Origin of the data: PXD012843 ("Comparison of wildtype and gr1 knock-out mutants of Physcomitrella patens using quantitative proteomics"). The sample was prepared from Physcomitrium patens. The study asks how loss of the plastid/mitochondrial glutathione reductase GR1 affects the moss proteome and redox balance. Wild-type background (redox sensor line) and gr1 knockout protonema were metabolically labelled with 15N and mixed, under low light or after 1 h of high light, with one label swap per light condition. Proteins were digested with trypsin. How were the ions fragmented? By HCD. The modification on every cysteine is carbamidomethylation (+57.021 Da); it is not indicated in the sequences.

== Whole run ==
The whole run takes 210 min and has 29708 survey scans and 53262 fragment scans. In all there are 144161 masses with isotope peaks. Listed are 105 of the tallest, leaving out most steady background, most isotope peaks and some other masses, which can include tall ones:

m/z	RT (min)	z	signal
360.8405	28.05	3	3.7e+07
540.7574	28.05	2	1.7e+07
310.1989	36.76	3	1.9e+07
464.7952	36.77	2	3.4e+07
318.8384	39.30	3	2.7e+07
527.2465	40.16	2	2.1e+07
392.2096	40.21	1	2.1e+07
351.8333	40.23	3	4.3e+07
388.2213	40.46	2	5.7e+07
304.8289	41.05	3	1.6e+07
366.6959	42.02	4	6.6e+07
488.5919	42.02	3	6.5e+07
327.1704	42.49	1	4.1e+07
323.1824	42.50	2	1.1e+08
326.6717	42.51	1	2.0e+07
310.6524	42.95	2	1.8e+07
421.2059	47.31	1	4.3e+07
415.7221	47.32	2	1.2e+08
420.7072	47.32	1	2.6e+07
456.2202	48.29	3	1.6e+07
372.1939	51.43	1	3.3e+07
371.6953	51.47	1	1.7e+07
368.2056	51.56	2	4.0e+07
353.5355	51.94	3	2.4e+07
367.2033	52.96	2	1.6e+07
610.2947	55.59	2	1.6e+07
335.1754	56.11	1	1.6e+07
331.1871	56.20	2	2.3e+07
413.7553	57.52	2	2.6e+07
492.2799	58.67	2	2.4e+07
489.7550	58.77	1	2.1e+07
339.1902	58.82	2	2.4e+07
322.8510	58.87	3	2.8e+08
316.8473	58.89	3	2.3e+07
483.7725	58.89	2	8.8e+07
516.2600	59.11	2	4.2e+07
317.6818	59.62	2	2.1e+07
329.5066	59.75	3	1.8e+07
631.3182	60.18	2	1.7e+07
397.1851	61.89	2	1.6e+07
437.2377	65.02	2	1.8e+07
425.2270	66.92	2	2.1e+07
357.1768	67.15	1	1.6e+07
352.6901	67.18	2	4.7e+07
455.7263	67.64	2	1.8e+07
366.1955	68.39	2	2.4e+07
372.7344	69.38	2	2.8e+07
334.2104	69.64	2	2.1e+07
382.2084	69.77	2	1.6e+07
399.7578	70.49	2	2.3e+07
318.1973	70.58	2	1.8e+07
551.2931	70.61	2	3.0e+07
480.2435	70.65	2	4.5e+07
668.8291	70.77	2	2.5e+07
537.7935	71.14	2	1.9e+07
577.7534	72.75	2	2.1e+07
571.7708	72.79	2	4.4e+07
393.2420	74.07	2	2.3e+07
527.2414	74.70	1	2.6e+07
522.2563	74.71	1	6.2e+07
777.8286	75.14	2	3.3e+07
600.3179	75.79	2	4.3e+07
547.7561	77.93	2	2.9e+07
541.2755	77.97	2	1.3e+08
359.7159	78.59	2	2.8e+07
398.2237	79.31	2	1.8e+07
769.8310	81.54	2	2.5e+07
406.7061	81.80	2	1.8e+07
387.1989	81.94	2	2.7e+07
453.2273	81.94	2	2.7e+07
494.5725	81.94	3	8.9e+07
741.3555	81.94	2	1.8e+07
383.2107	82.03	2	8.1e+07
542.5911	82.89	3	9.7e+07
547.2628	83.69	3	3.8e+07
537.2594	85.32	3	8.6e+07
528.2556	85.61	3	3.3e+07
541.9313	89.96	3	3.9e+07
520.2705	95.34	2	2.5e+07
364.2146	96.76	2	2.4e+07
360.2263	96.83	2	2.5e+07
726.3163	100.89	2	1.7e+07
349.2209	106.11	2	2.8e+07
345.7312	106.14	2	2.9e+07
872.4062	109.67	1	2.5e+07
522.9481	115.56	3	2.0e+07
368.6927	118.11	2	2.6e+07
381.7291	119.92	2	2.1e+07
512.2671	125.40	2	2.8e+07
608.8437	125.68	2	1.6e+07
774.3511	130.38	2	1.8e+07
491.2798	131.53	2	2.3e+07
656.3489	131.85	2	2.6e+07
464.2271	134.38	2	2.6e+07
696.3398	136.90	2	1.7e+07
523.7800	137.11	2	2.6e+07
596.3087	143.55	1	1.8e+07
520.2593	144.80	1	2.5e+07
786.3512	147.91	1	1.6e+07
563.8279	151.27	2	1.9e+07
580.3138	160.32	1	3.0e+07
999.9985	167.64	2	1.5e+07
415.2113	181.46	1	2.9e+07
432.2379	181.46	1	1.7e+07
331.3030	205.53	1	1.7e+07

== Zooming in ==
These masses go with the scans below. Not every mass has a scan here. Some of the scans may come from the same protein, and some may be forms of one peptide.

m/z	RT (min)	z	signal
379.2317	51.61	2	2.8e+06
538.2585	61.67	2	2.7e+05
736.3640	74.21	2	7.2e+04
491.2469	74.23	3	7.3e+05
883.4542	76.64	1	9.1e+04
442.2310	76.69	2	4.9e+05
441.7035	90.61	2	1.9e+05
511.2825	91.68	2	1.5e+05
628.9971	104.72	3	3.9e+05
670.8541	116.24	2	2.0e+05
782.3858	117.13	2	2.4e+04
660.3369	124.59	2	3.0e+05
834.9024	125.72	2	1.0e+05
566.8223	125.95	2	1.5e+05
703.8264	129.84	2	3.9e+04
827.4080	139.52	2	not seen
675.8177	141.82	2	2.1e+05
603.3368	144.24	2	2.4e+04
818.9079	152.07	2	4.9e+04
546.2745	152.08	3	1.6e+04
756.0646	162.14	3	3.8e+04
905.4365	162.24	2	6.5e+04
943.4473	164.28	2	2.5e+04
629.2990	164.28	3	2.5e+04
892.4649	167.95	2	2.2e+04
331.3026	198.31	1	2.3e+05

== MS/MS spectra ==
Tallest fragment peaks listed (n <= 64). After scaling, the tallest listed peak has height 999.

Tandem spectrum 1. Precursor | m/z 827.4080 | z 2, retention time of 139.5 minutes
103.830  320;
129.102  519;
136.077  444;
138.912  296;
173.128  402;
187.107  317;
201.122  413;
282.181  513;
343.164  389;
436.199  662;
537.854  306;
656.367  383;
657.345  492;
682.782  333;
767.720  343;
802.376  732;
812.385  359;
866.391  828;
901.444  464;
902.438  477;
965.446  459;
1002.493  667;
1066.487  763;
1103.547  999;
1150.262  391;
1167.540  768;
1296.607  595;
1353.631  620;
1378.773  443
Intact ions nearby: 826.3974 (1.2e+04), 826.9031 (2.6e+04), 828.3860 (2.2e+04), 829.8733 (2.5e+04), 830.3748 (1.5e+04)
Peak labels: y4 (436.199); y8 (866.391); y9 +V (965.446); y10 +T (1066.487); y11 +T (1167.540); y12 +E (1296.607); y13 +G (1353.631); b2 +VS (187.107); b9 (902.438); y10-CH4SO (1002.493); y11-CH4SO (1103.547); b3-H2O (282.181); int(SL-CO) (173.128); int(SL) (201.122)
Leading candidate: VSLGETTVDMAIGGM[Oxidation]R as its M+1 isotope
Estimated confidence: 90%
Alternative assignments: VSLGETTVDM[Oxidation]AIGGMR as its M+1 isotope (10%)
Positional isomers that this scan does not fully resolve.
Source protein: Citrate synthase (LOC112290662, A9RZ27)

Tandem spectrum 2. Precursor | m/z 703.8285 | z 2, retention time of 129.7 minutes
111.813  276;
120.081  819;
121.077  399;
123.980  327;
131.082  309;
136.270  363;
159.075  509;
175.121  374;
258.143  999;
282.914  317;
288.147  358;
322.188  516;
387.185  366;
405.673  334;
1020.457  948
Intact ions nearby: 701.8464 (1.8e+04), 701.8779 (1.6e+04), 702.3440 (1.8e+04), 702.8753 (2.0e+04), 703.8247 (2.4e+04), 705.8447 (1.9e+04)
Peak labels: y1 +R (175.121); y2 +F (322.188); y8 (1020.457); b2 +TG (159.075); b3 +V (258.143); b4 +E (387.185); a2 (131.082); immonium F (120.081)
Leading candidate: TGVEPDLEEDFR
Estimated confidence: 90%
Source protein: Uncharacterized protein (LOC112274532, A0A2K1IRH0)

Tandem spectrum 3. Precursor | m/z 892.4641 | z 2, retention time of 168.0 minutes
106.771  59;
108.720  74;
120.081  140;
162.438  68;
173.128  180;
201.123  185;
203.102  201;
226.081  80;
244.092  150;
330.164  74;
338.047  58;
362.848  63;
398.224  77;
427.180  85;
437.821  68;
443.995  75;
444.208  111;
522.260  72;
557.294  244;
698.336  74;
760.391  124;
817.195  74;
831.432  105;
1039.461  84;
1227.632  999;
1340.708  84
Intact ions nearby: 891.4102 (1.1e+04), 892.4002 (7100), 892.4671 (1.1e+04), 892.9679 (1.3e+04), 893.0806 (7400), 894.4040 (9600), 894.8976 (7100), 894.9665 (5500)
Peak labels: y7 (760.391); y8 +A (831.432); y12 (1227.632); y13 +L (1340.708); b2 +SL (201.123); b3 +E (330.164); b4 +N (444.208); b5 +L (557.294); b4-NH3 (427.180); a2 (173.128); int(EN-H2O) (226.081); int(EN) (244.092)
Leading candidate: SLENLPADLASAIQEGR
Estimated confidence: 90%
Source protein: Uncharacterized protein (LOC112293246, A0A2K1L326)

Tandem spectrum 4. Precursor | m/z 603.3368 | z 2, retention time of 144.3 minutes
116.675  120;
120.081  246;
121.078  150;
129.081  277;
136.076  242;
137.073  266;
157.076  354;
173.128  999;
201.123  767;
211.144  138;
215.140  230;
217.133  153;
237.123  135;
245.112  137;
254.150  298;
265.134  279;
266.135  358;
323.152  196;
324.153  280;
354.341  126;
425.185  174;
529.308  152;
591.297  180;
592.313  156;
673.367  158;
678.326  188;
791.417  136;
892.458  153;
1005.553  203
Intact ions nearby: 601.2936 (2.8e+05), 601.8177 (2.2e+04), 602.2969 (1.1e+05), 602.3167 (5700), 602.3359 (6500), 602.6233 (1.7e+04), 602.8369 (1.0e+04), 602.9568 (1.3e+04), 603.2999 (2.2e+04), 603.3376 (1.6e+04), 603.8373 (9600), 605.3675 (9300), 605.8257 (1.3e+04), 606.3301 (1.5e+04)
Peak labels: y5 (591.297); y6 +S (678.326); y7 +L (791.417); y8 +T (892.458); y9 +L (1005.553); b2 +SL (201.123); a2 (173.128)
Leading candidate: SLLTLSDDLTK
Estimated confidence: 99%
Source protein: V-type proton ATPase subunit C (LOC112290179, A0A7I4AKH8)

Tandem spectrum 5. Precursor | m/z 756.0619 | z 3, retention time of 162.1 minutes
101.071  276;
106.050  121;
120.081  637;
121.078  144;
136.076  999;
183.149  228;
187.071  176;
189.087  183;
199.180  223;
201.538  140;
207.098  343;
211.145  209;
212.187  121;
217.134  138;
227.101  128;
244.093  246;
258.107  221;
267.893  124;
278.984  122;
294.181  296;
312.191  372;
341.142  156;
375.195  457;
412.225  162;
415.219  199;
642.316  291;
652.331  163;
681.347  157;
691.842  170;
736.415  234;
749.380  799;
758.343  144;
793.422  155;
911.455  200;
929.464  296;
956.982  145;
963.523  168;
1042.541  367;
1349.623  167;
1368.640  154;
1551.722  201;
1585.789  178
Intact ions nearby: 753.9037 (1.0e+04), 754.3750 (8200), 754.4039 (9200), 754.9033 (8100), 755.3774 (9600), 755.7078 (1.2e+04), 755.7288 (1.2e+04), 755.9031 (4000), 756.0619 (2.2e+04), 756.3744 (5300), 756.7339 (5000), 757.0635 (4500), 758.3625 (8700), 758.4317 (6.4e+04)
Peak labels: y1 +S (106.050); y2 +T (207.098); y6 (681.347); b5 (642.316); b8 +LSS (929.464); b9 +L (1042.541); y2-H2O (189.087); b2-NH3^2 (120.081); b8-H2O (911.455); b12-H2O^2 (691.842); int(PIT-H2O) (294.181); int(PIT) (312.191); int(ETLA) (415.219); immonium Q (101.071); immonium Y (136.076)
Leading candidate: RVEEQLSSLQETLAPITYTS as its M+1 isotope
Estimated confidence: 90%
Source protein: Ribosomal protein L13a (LOC112272739, A9T6N0)

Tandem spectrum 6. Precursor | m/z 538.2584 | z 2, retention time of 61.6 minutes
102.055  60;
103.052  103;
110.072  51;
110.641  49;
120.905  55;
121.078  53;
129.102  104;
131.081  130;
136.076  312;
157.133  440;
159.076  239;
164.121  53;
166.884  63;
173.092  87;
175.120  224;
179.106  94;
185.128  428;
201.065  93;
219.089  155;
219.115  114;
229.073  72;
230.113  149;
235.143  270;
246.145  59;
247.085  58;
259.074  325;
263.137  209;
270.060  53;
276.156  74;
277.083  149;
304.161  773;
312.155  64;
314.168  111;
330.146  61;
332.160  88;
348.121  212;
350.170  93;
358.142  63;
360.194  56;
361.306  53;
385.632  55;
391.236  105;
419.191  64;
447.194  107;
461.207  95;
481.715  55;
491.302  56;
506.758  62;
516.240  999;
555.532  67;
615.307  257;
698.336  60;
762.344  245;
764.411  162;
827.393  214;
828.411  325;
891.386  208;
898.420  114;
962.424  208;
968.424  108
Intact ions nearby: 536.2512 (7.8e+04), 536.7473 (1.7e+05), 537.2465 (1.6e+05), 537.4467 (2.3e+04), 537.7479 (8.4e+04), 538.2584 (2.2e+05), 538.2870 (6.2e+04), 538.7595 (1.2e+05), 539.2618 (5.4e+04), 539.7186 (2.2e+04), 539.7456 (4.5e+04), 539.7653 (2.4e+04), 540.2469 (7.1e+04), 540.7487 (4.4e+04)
Peak labels: y1 +R (175.120); y2 +E (304.161); y3 +D (419.191); y4 +P (516.240); y5 +V (615.307); y6 +M[Oxidation] (762.344); y7 +E (891.386); y8 +A (962.424); y8^2 (481.715); b2 +IA (185.128); b3 +E (314.168); b4 +M[Oxidation] (461.207); y7-CH4SO (827.393); y8-CH4SO (898.420); a2 (157.133); int(EM[Oxidation]-H2O) (259.074); int(EM[Oxidation]) (277.083); int(VPD) (312.155); int(AEM[Oxidation]) (348.121); immonium E (102.055)
Leading candidate: IAEM[Oxidation]VPDER
Estimated confidence: 99%
Source protein: Citrate synthase (LOC112290662, A9RZ27)

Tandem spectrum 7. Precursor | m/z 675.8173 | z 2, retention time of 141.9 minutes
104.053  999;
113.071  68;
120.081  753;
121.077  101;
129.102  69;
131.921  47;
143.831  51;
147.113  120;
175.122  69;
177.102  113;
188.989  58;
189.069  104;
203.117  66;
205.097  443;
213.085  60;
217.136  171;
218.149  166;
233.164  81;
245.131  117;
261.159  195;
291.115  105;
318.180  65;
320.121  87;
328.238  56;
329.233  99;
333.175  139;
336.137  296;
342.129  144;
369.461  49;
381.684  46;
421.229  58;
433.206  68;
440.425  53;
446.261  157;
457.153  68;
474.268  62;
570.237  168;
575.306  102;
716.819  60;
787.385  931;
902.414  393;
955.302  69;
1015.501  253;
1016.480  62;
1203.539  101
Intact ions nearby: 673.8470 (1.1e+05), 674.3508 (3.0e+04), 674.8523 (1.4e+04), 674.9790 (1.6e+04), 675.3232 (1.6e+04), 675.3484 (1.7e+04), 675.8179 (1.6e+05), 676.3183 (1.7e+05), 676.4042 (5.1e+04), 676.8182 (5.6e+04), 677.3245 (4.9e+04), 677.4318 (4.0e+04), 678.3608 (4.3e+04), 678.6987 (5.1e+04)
Peak labels: y1 +K (147.113); y2 +A (218.149); y3 +D (333.175); y4 +I (446.261); y5 +E (575.306); y7 +PD (787.385); y8 +D (902.414); y9 +L (1015.501); y11 +GM (1203.539); b2 +FG (205.097); b3 +M (336.137); y1-H2O (129.102); a2 (177.102); int(GM) (189.069); int(DP) (213.085); int(ML-CO) (217.136); int(ML) (245.131); int(PDE) (342.129); int(DPDE) (457.153); int(PDEID) (570.237); immonium M (104.053); immonium F (120.081)
Leading candidate: FGMLDPDEIDAK
Estimated confidence: 99%
Source protein: Peroxiredoxin (PHYPA_025399, A9S0X9)

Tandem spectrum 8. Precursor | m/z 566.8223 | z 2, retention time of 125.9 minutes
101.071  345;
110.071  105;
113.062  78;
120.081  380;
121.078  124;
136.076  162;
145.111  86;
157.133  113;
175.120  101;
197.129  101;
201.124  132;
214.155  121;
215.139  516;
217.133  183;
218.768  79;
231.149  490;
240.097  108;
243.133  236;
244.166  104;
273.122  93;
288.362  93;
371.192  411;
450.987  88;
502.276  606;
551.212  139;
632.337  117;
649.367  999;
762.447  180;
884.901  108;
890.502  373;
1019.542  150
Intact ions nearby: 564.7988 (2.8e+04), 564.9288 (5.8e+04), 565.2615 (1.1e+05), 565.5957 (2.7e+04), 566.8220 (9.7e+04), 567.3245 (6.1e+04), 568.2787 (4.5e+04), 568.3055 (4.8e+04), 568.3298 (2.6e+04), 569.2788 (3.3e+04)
Peak labels: y1 +R (175.120); y5 (649.367); y6 +L (762.447); y7 +Q (890.502); y8 +E (1019.542); b2 +LE (243.133); b3 +Q (371.192); y5-NH3 (632.337); a2 (215.139); immonium Q (101.071); immonium Y (136.076)
Leading candidate: LEQLPTLYR
Estimated confidence: 99%
Source protein: Peroxisomal membrane protein MPV17 (LOC112272953, A0A2K1IV30)

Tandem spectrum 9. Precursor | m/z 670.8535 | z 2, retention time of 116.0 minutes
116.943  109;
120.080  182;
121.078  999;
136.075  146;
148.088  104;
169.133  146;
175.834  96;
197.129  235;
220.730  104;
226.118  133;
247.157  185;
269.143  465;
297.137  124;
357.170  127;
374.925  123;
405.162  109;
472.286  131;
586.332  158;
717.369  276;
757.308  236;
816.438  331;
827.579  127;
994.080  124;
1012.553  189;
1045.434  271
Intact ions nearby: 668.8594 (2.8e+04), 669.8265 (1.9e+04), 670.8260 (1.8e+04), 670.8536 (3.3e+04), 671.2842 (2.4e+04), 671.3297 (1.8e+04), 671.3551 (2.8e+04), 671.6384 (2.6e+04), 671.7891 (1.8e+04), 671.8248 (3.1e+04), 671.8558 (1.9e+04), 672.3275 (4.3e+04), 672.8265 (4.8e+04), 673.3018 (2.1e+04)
Peak labels: y4 (472.286); y5 +N (586.332); y6 +M (717.369); y7 +V (816.438); y9 +PV (1012.553); int(AGP) (226.118)
Leading candidate: EAAGPVVMNPISR
Estimated confidence: 90%
Source protein: Uncharacterized protein (LOC112294047, A0A2K1J348)

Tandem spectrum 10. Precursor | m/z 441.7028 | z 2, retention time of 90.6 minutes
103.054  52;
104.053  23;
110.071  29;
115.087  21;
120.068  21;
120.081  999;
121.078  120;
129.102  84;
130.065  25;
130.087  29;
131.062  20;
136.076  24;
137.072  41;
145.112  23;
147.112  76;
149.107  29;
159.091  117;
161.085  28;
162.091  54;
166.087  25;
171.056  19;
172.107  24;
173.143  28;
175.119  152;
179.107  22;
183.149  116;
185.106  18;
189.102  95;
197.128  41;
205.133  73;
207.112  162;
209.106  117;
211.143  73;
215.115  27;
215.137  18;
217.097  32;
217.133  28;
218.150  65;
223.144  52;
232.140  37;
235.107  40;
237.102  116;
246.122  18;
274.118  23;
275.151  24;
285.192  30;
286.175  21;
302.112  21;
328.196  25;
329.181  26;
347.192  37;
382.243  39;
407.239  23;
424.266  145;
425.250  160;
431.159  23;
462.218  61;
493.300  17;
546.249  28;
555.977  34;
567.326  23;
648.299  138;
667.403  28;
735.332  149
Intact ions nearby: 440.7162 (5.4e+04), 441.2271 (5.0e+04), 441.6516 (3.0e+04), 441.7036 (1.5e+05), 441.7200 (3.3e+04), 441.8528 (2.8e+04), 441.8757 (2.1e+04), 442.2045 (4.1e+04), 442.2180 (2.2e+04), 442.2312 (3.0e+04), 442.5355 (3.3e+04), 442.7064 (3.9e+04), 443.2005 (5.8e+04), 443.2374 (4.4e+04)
Peak labels: y1 +K (147.112); y2 +A (218.150); y3 +E (347.192); y4 +D (462.218); y5 +W (648.299); y6 +S (735.332); b2 +FS (235.107); y1-H2O (129.102); y1-NH3 (130.087); y3-H2O (329.181); b2-H2O (217.097); a2 (207.112); int(SW-CO) (246.122); int(SW) (274.118); int(WD) (302.112); int(WDE) (431.159); immonium F (120.081); immonium W (159.091)
Leading candidate: FSWDEAK
Estimated confidence: 99%
Source protein: V-type proton ATPase subunit C (LOC112290179, A0A7I4AKH8)

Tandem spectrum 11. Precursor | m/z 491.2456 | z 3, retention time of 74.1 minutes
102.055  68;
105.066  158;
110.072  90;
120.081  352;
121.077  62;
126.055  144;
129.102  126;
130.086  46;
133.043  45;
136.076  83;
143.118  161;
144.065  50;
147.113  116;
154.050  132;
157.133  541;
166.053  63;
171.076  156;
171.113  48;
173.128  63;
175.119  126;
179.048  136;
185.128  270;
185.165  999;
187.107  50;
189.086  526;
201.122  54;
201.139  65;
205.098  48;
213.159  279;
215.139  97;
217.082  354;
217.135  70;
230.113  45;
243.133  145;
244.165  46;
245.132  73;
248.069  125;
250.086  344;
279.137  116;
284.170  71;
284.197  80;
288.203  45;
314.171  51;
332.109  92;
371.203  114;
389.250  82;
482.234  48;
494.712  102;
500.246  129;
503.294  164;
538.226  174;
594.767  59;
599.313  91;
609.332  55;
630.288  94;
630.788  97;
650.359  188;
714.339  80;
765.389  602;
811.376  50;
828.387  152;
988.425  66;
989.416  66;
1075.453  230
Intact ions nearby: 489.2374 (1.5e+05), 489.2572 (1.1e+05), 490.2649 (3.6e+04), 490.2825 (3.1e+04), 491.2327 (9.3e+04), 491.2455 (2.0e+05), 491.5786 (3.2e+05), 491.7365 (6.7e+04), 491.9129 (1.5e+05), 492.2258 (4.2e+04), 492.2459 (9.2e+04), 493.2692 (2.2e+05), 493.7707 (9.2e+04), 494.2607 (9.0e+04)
Peak labels: y1 +K (147.113); y2 +H (284.170); y3 +S (371.203); y4 +E (500.246); y5 +V (599.313); y6 +D (714.339); y7 +N (828.387); y8 +C (988.425); y8^2 (494.712); y9 +S (1075.453); y9^2 (538.226); y10^2 +L (594.767); y11^2 +A (630.288); b2 +VI (213.159); b3 +A (284.197); y1-H2O (129.102); y1-NH3 (130.086); y4-H2O (482.234); a2 (185.165); immonium E (102.055); immonium H (110.072); immonium C(cam) (133.043); y11^2 isotope (630.788)
Leading candidate: VIALSCNDVESHK
Estimated confidence: 99%
Source protein: Peroxiredoxin (PHYPA_025399, A9S0X9)
Another precursor seems to contribute: SEDFNTLR, charge 2, m/z 491.24; its peaks: y1 (175.119); b2 (217.082); y2 (288.203); b3 (332.109); y3 (389.250); y4 (503.294); y5 (650.359); y6 (765.389)

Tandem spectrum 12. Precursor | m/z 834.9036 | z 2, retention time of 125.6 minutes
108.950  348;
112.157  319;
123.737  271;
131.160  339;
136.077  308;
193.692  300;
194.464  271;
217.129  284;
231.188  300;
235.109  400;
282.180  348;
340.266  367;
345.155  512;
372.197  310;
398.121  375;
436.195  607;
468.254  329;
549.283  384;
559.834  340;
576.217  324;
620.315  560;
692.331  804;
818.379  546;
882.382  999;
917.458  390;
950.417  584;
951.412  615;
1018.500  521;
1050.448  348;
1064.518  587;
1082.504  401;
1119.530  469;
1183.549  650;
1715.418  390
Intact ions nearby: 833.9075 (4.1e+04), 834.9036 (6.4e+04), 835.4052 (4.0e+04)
Peak labels: y4 (436.195); y5 +I (549.283); y6 +A (620.315); y8 +DM[Oxidation] (882.382); y10 +TV (1082.504); y11 +T (1183.549); y4-CH4SO (372.197); y8-CH4SO (818.379); y9-CH4SO (917.458); y10-CH4SO (1018.500); b3-H2O (282.180); b5-H2O (468.254)
Leading candidate: VSLGETTVDM[Oxidation]AIGGM[Oxidation]R
Estimated confidence: 90%
Source protein: Citrate synthase (LOC112290662, A9RZ27)

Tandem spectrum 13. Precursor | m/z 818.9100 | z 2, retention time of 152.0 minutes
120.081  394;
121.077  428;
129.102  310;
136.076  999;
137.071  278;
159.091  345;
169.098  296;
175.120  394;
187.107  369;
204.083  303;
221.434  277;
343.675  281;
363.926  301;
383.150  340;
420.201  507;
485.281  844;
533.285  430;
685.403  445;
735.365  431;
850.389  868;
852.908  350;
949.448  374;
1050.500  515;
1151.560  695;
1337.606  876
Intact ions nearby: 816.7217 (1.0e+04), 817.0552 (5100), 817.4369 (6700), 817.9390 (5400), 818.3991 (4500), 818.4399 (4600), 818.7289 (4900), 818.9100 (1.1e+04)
Against scan 12, this peptide measures about 31.99 Da lighter. Moved by the same mass: that scan's y8 to 850.389, y10 to 1050.500, y11 to 1151.560.
Peak labels: y1 +R (175.120); y4 +GGM (420.201); y5 +I (533.285); y7 +MA (735.365); y8 +D (850.389); y9 +V (949.448); y10 +T (1050.500); y11 +T (1151.560); y13 +GE (1337.606); b2 +VS (187.107); b2-H2O (169.098)
Leading candidate: VSLGETTVDMAIGGMR
Estimated confidence: 99%
Source protein: Citrate synthase (LOC112290662, A9RZ27)

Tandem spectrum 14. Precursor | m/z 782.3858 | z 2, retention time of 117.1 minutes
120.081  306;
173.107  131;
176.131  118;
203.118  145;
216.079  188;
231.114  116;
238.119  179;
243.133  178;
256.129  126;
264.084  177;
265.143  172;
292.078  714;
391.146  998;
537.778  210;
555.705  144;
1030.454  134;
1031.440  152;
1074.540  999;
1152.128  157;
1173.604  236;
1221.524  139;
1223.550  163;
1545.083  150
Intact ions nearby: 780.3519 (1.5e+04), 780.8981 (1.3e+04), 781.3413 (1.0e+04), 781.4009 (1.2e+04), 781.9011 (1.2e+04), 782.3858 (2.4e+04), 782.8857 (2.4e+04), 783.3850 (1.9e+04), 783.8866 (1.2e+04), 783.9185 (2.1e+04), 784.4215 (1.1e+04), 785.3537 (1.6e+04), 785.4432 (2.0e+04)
Peak labels: y11 (1074.540); y11^2 (537.778); y12 +V (1173.604); b2 +CM (292.078); b3 +V (391.146); a2 (264.084); int(MV) (231.114)
Leading candidate: CMVVPSLSNDAATAK
Estimated confidence: 60%
Source protein: Peroxiredoxin (PHYPA_025399, A9S0X9), if the peptide is right

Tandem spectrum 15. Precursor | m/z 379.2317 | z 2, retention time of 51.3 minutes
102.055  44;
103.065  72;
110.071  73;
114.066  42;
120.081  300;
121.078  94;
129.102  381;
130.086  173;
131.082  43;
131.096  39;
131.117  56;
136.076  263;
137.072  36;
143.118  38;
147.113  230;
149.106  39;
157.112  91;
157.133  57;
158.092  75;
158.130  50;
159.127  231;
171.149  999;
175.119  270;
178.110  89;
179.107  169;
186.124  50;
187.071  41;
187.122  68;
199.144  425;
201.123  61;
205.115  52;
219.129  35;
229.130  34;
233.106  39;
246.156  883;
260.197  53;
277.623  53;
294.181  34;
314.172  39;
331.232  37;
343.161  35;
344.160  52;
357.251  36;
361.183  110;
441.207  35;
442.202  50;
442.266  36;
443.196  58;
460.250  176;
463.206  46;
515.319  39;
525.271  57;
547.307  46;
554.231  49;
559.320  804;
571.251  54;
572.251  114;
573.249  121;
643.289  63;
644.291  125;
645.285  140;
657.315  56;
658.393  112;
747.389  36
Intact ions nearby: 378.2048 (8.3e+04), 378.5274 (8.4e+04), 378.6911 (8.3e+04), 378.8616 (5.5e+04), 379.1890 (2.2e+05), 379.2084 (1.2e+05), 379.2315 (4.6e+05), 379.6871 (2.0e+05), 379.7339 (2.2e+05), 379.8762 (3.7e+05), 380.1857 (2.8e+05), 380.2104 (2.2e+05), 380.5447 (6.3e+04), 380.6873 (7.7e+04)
Peak labels: y1 +R (175.119); y2 +A (246.156); y3 +D (361.183); y4 +V (460.250); y5 +V (559.320); y6 +V (658.393); b2 +VV (199.144); y1-NH3 (158.092); y2-NH3 (229.130); y3-NH3 (344.160); a2 (171.149); int(DA) (187.071); int(VVD) (314.172)
Leading candidate: VVVVDAR
Estimated confidence: 99%
Source protein: Ribosomal protein L13a (LOC112272739, A9T6N0)

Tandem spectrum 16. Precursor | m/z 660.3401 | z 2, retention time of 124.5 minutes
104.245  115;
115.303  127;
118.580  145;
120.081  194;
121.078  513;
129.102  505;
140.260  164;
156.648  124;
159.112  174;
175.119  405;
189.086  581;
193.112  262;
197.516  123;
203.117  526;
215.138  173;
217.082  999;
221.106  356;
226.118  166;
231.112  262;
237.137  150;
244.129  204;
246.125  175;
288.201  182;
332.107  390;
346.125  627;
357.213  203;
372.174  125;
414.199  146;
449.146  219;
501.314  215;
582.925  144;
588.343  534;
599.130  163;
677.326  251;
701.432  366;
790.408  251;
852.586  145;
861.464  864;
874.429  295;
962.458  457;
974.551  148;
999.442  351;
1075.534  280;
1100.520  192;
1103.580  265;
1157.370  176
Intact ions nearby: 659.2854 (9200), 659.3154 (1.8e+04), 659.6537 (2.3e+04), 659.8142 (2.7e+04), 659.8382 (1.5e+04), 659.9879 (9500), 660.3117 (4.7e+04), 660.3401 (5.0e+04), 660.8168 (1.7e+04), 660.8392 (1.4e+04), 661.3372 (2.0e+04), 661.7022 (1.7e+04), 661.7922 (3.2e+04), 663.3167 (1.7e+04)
Peak labels: y1 +R (175.119); y5 (501.314); y6 +S (588.343); y7 +L (701.432); y8 +C (861.464); y9 +I (974.551); y10 +E (1103.580); b2 +SE (217.082); b3 +E (346.125); a2 (189.086); int(EEI) (372.174)
Leading candidate: SEEICLSGGLVR
Estimated confidence: 90%
Source protein: a variant or close relative of Ribosomal protein L13a (LOC112272739, A9T6N0)

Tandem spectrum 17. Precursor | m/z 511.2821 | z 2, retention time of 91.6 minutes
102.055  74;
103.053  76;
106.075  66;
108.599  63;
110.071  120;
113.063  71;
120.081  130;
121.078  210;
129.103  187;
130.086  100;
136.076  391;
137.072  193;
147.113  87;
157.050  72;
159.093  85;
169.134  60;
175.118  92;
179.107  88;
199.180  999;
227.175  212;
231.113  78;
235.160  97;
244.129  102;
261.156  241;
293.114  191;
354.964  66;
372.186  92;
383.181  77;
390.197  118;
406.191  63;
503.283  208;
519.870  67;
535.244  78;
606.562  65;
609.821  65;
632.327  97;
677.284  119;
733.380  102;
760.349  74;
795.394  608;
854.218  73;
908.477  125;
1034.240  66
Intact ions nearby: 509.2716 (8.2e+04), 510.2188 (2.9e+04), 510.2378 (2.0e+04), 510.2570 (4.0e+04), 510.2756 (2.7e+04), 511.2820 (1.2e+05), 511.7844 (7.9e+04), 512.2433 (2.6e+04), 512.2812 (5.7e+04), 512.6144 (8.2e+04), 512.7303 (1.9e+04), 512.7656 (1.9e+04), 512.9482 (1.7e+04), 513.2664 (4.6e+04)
Peak labels: y1 +K (147.113); y2 +N (261.156); y3 +E (390.197); y4 +L (503.283); y5 +E (632.327); y6 +Y (795.394); y7 +I (908.477); b2 +II (227.175); y1-H2O (129.103); y1-NH3 (130.086); y2-NH3 (244.129); y3-H2O (372.186); a2 (199.180); int(YE) (293.114); immonium E (102.055); immonium Y (136.076)
Leading candidate: IIYELENK
Estimated confidence: 99%
Source protein: Translocon-associated protein subunit alpha (LOC112277333, A0A2K1ID97)

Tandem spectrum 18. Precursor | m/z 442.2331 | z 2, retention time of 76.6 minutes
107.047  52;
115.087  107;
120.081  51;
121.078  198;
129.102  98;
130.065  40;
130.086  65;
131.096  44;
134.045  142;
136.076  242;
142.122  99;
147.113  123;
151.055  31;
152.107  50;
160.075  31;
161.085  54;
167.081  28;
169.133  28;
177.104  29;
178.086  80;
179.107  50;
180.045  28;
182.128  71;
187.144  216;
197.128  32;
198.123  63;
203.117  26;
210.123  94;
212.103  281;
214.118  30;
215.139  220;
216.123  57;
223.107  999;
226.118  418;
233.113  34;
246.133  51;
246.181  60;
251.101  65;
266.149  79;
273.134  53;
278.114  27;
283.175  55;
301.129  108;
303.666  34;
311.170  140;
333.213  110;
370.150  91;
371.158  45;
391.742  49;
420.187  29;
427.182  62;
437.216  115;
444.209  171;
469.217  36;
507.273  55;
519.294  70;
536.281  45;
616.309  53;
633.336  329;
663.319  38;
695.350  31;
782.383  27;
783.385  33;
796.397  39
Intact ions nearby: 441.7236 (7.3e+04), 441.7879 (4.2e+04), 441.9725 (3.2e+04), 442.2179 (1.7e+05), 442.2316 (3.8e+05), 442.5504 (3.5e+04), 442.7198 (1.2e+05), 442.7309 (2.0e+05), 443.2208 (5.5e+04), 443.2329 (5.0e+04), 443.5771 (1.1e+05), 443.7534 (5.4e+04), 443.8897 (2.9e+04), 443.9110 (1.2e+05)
Peak labels: y1 +D (134.045); y2 +V (233.113); y4 +PN (444.209); b2 +LT (215.139); y4-NH3 (427.182); b2-H2O (197.128); b5-H2O (519.294); b6-H2O (633.336); a2 (187.144); int(PNV) (311.170); int(PQPN) (437.216); int(PQPNV) (536.281)
Leading candidate: LTPQPNVD
Estimated confidence: 90%
Source protein: Peroxiredoxin (PHYPA_025399, A9S0X9)

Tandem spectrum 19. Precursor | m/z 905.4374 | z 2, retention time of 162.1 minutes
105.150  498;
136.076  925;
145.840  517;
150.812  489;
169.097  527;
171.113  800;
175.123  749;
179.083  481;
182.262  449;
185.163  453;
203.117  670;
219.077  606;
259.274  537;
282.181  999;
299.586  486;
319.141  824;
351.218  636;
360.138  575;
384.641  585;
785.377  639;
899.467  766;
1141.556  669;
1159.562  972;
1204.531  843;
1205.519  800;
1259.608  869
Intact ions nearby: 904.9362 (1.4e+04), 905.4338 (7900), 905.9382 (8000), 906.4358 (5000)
Peak labels: nothing assigned
Leading candidate: not identified

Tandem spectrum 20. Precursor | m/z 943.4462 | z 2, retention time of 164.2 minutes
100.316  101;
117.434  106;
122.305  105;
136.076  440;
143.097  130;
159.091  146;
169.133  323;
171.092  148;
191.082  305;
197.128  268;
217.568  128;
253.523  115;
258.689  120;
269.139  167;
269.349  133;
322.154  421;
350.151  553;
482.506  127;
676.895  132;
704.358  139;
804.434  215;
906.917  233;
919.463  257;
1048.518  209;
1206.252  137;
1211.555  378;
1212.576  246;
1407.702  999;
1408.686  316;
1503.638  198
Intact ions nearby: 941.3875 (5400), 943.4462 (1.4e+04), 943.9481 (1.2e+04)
Peak labels: y7 (804.434); y8 +D (919.463); y9 +E (1048.518); y10 +Y (1211.555); y12 +PV (1407.702); y12^2 (704.358); b2 +YW (350.151); a2 (322.154); int(PV-CO) (169.133); int(PV) (197.128); immonium Y (136.076); immonium W (159.091)
Leading candidate: YWEPVYEDSMNLIAR
Estimated confidence: 90%
Source protein: Citrate synthase (LOC112290662, A9RZ27)

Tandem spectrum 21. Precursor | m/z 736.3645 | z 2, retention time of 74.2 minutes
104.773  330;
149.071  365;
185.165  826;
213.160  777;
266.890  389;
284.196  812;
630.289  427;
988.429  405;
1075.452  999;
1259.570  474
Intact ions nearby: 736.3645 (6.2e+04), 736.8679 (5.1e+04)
Same neutral mass as scan 11, in a different charge state and at about the same time. The peaks in common include that scan's b2, b3, y8, y9 and y11^2.
Peak labels: y8 (988.429); y9 +S (1075.452); y11 +AL (1259.570); y11^2 (630.289); b2 +VI (213.160); b3 +A (284.196); a2 (185.165)
Leading candidate: VIALSCNDVESHK
Estimated confidence: 90%
Source protein: Peroxiredoxin (PHYPA_025399, A9S0X9)

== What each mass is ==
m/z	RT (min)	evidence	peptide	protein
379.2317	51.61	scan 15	VVVVDAR	Ribosomal protein L13a (A9T6N0)
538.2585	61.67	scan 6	IAEM[Oxidation]VPDER	Citrate synthase (A9RZ27)
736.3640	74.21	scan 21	VIALSCNDVESHK	Peroxiredoxin (A9S0X9)
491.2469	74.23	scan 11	VIALSCNDVESHK	Peroxiredoxin (A9S0X9)
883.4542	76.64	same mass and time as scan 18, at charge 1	LTPQPNVD	Peroxiredoxin (A9S0X9)
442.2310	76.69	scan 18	LTPQPNVD	Peroxiredoxin (A9S0X9)
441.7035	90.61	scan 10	FSWDEAK	V-type proton ATPase subunit C (A0A7I4AKH8)
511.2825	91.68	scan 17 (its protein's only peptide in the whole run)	IIYELENK	Translocon-associated protein subunit alpha (A0A2K1ID97) (rests on one peptide)
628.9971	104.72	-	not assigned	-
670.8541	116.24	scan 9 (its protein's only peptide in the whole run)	EAAGPVVMNPISR	Uncharacterized protein (A0A2K1J348) (rests on one peptide)
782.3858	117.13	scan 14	CMVVPSLSNDAATAK (uncertain)	Peroxiredoxin (A9S0X9), if the peptide is right
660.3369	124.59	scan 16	SEEICLSGGLVR	a variant or close relative of Ribosomal protein L13a (A9T6N0)
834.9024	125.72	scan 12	VSLGETTVDM[Oxidation]AIGGM[Oxidation]R	Citrate synthase (A9RZ27)
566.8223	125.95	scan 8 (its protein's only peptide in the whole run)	LEQLPTLYR	Peroxisomal membrane protein MPV17 (A0A2K1IV30) (rests on one peptide)
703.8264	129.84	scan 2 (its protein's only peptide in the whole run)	TGVEPDLEEDFR	Uncharacterized protein (A0A2K1IRH0) (rests on one peptide)
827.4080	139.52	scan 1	VSLGETTVDMAIGGM[Oxidation]R as its M+1 isotope (site uncertain)	Citrate synthase (A9RZ27)
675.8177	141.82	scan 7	FGMLDPDEIDAK	Peroxiredoxin (A9S0X9)
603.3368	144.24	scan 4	SLLTLSDDLTK	V-type proton ATPase subunit C (A0A7I4AKH8)
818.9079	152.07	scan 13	VSLGETTVDMAIGGMR	Citrate synthase (A9RZ27)
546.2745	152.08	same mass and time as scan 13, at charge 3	VSLGETTVDMAIGGMR	Citrate synthase (A9RZ27)
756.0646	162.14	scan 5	RVEEQLSSLQETLAPITYTS as its M+1 isotope	Ribosomal protein L13a (A9T6N0)
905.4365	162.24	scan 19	not assigned	-
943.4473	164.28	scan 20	YWEPVYEDSMNLIAR	Citrate synthase (A9RZ27)
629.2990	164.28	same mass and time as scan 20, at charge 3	YWEPVYEDSMNLIAR	Citrate synthase (A9RZ27)
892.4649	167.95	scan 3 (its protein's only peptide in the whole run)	SLENLPADLASAIQEGR	Uncharacterized protein (A0A2K1L326) (rests on one peptide)
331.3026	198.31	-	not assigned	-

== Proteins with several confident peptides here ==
- Scans 1, 6, 12, 13 and 20: 3 peptides of Citrate synthase (LOC112290662, A9RZ27). These scans cover residues 39-47, 60-75 and 196-210 of its 470 residues.
- Scans 4 and 10: 2 peptides of V-type proton ATPase subunit C (LOC112290179, A0A7I4AKH8). These scans cover residues 52-62 and 107-113 of its 381 residues.
- Scans 5, 15 and 16: 3 peptides of Ribosomal protein L13a (LOC112272739, A9T6N0) or of its close relatives.
- Scans 7, 11, 18 and 21: 3 peptides of Peroxiredoxin (PHYPA_025399, A9S0X9). These scans cover residues 66-78, 109-120 and 215-222 of its 222 residues. Scan 14 may belong here too.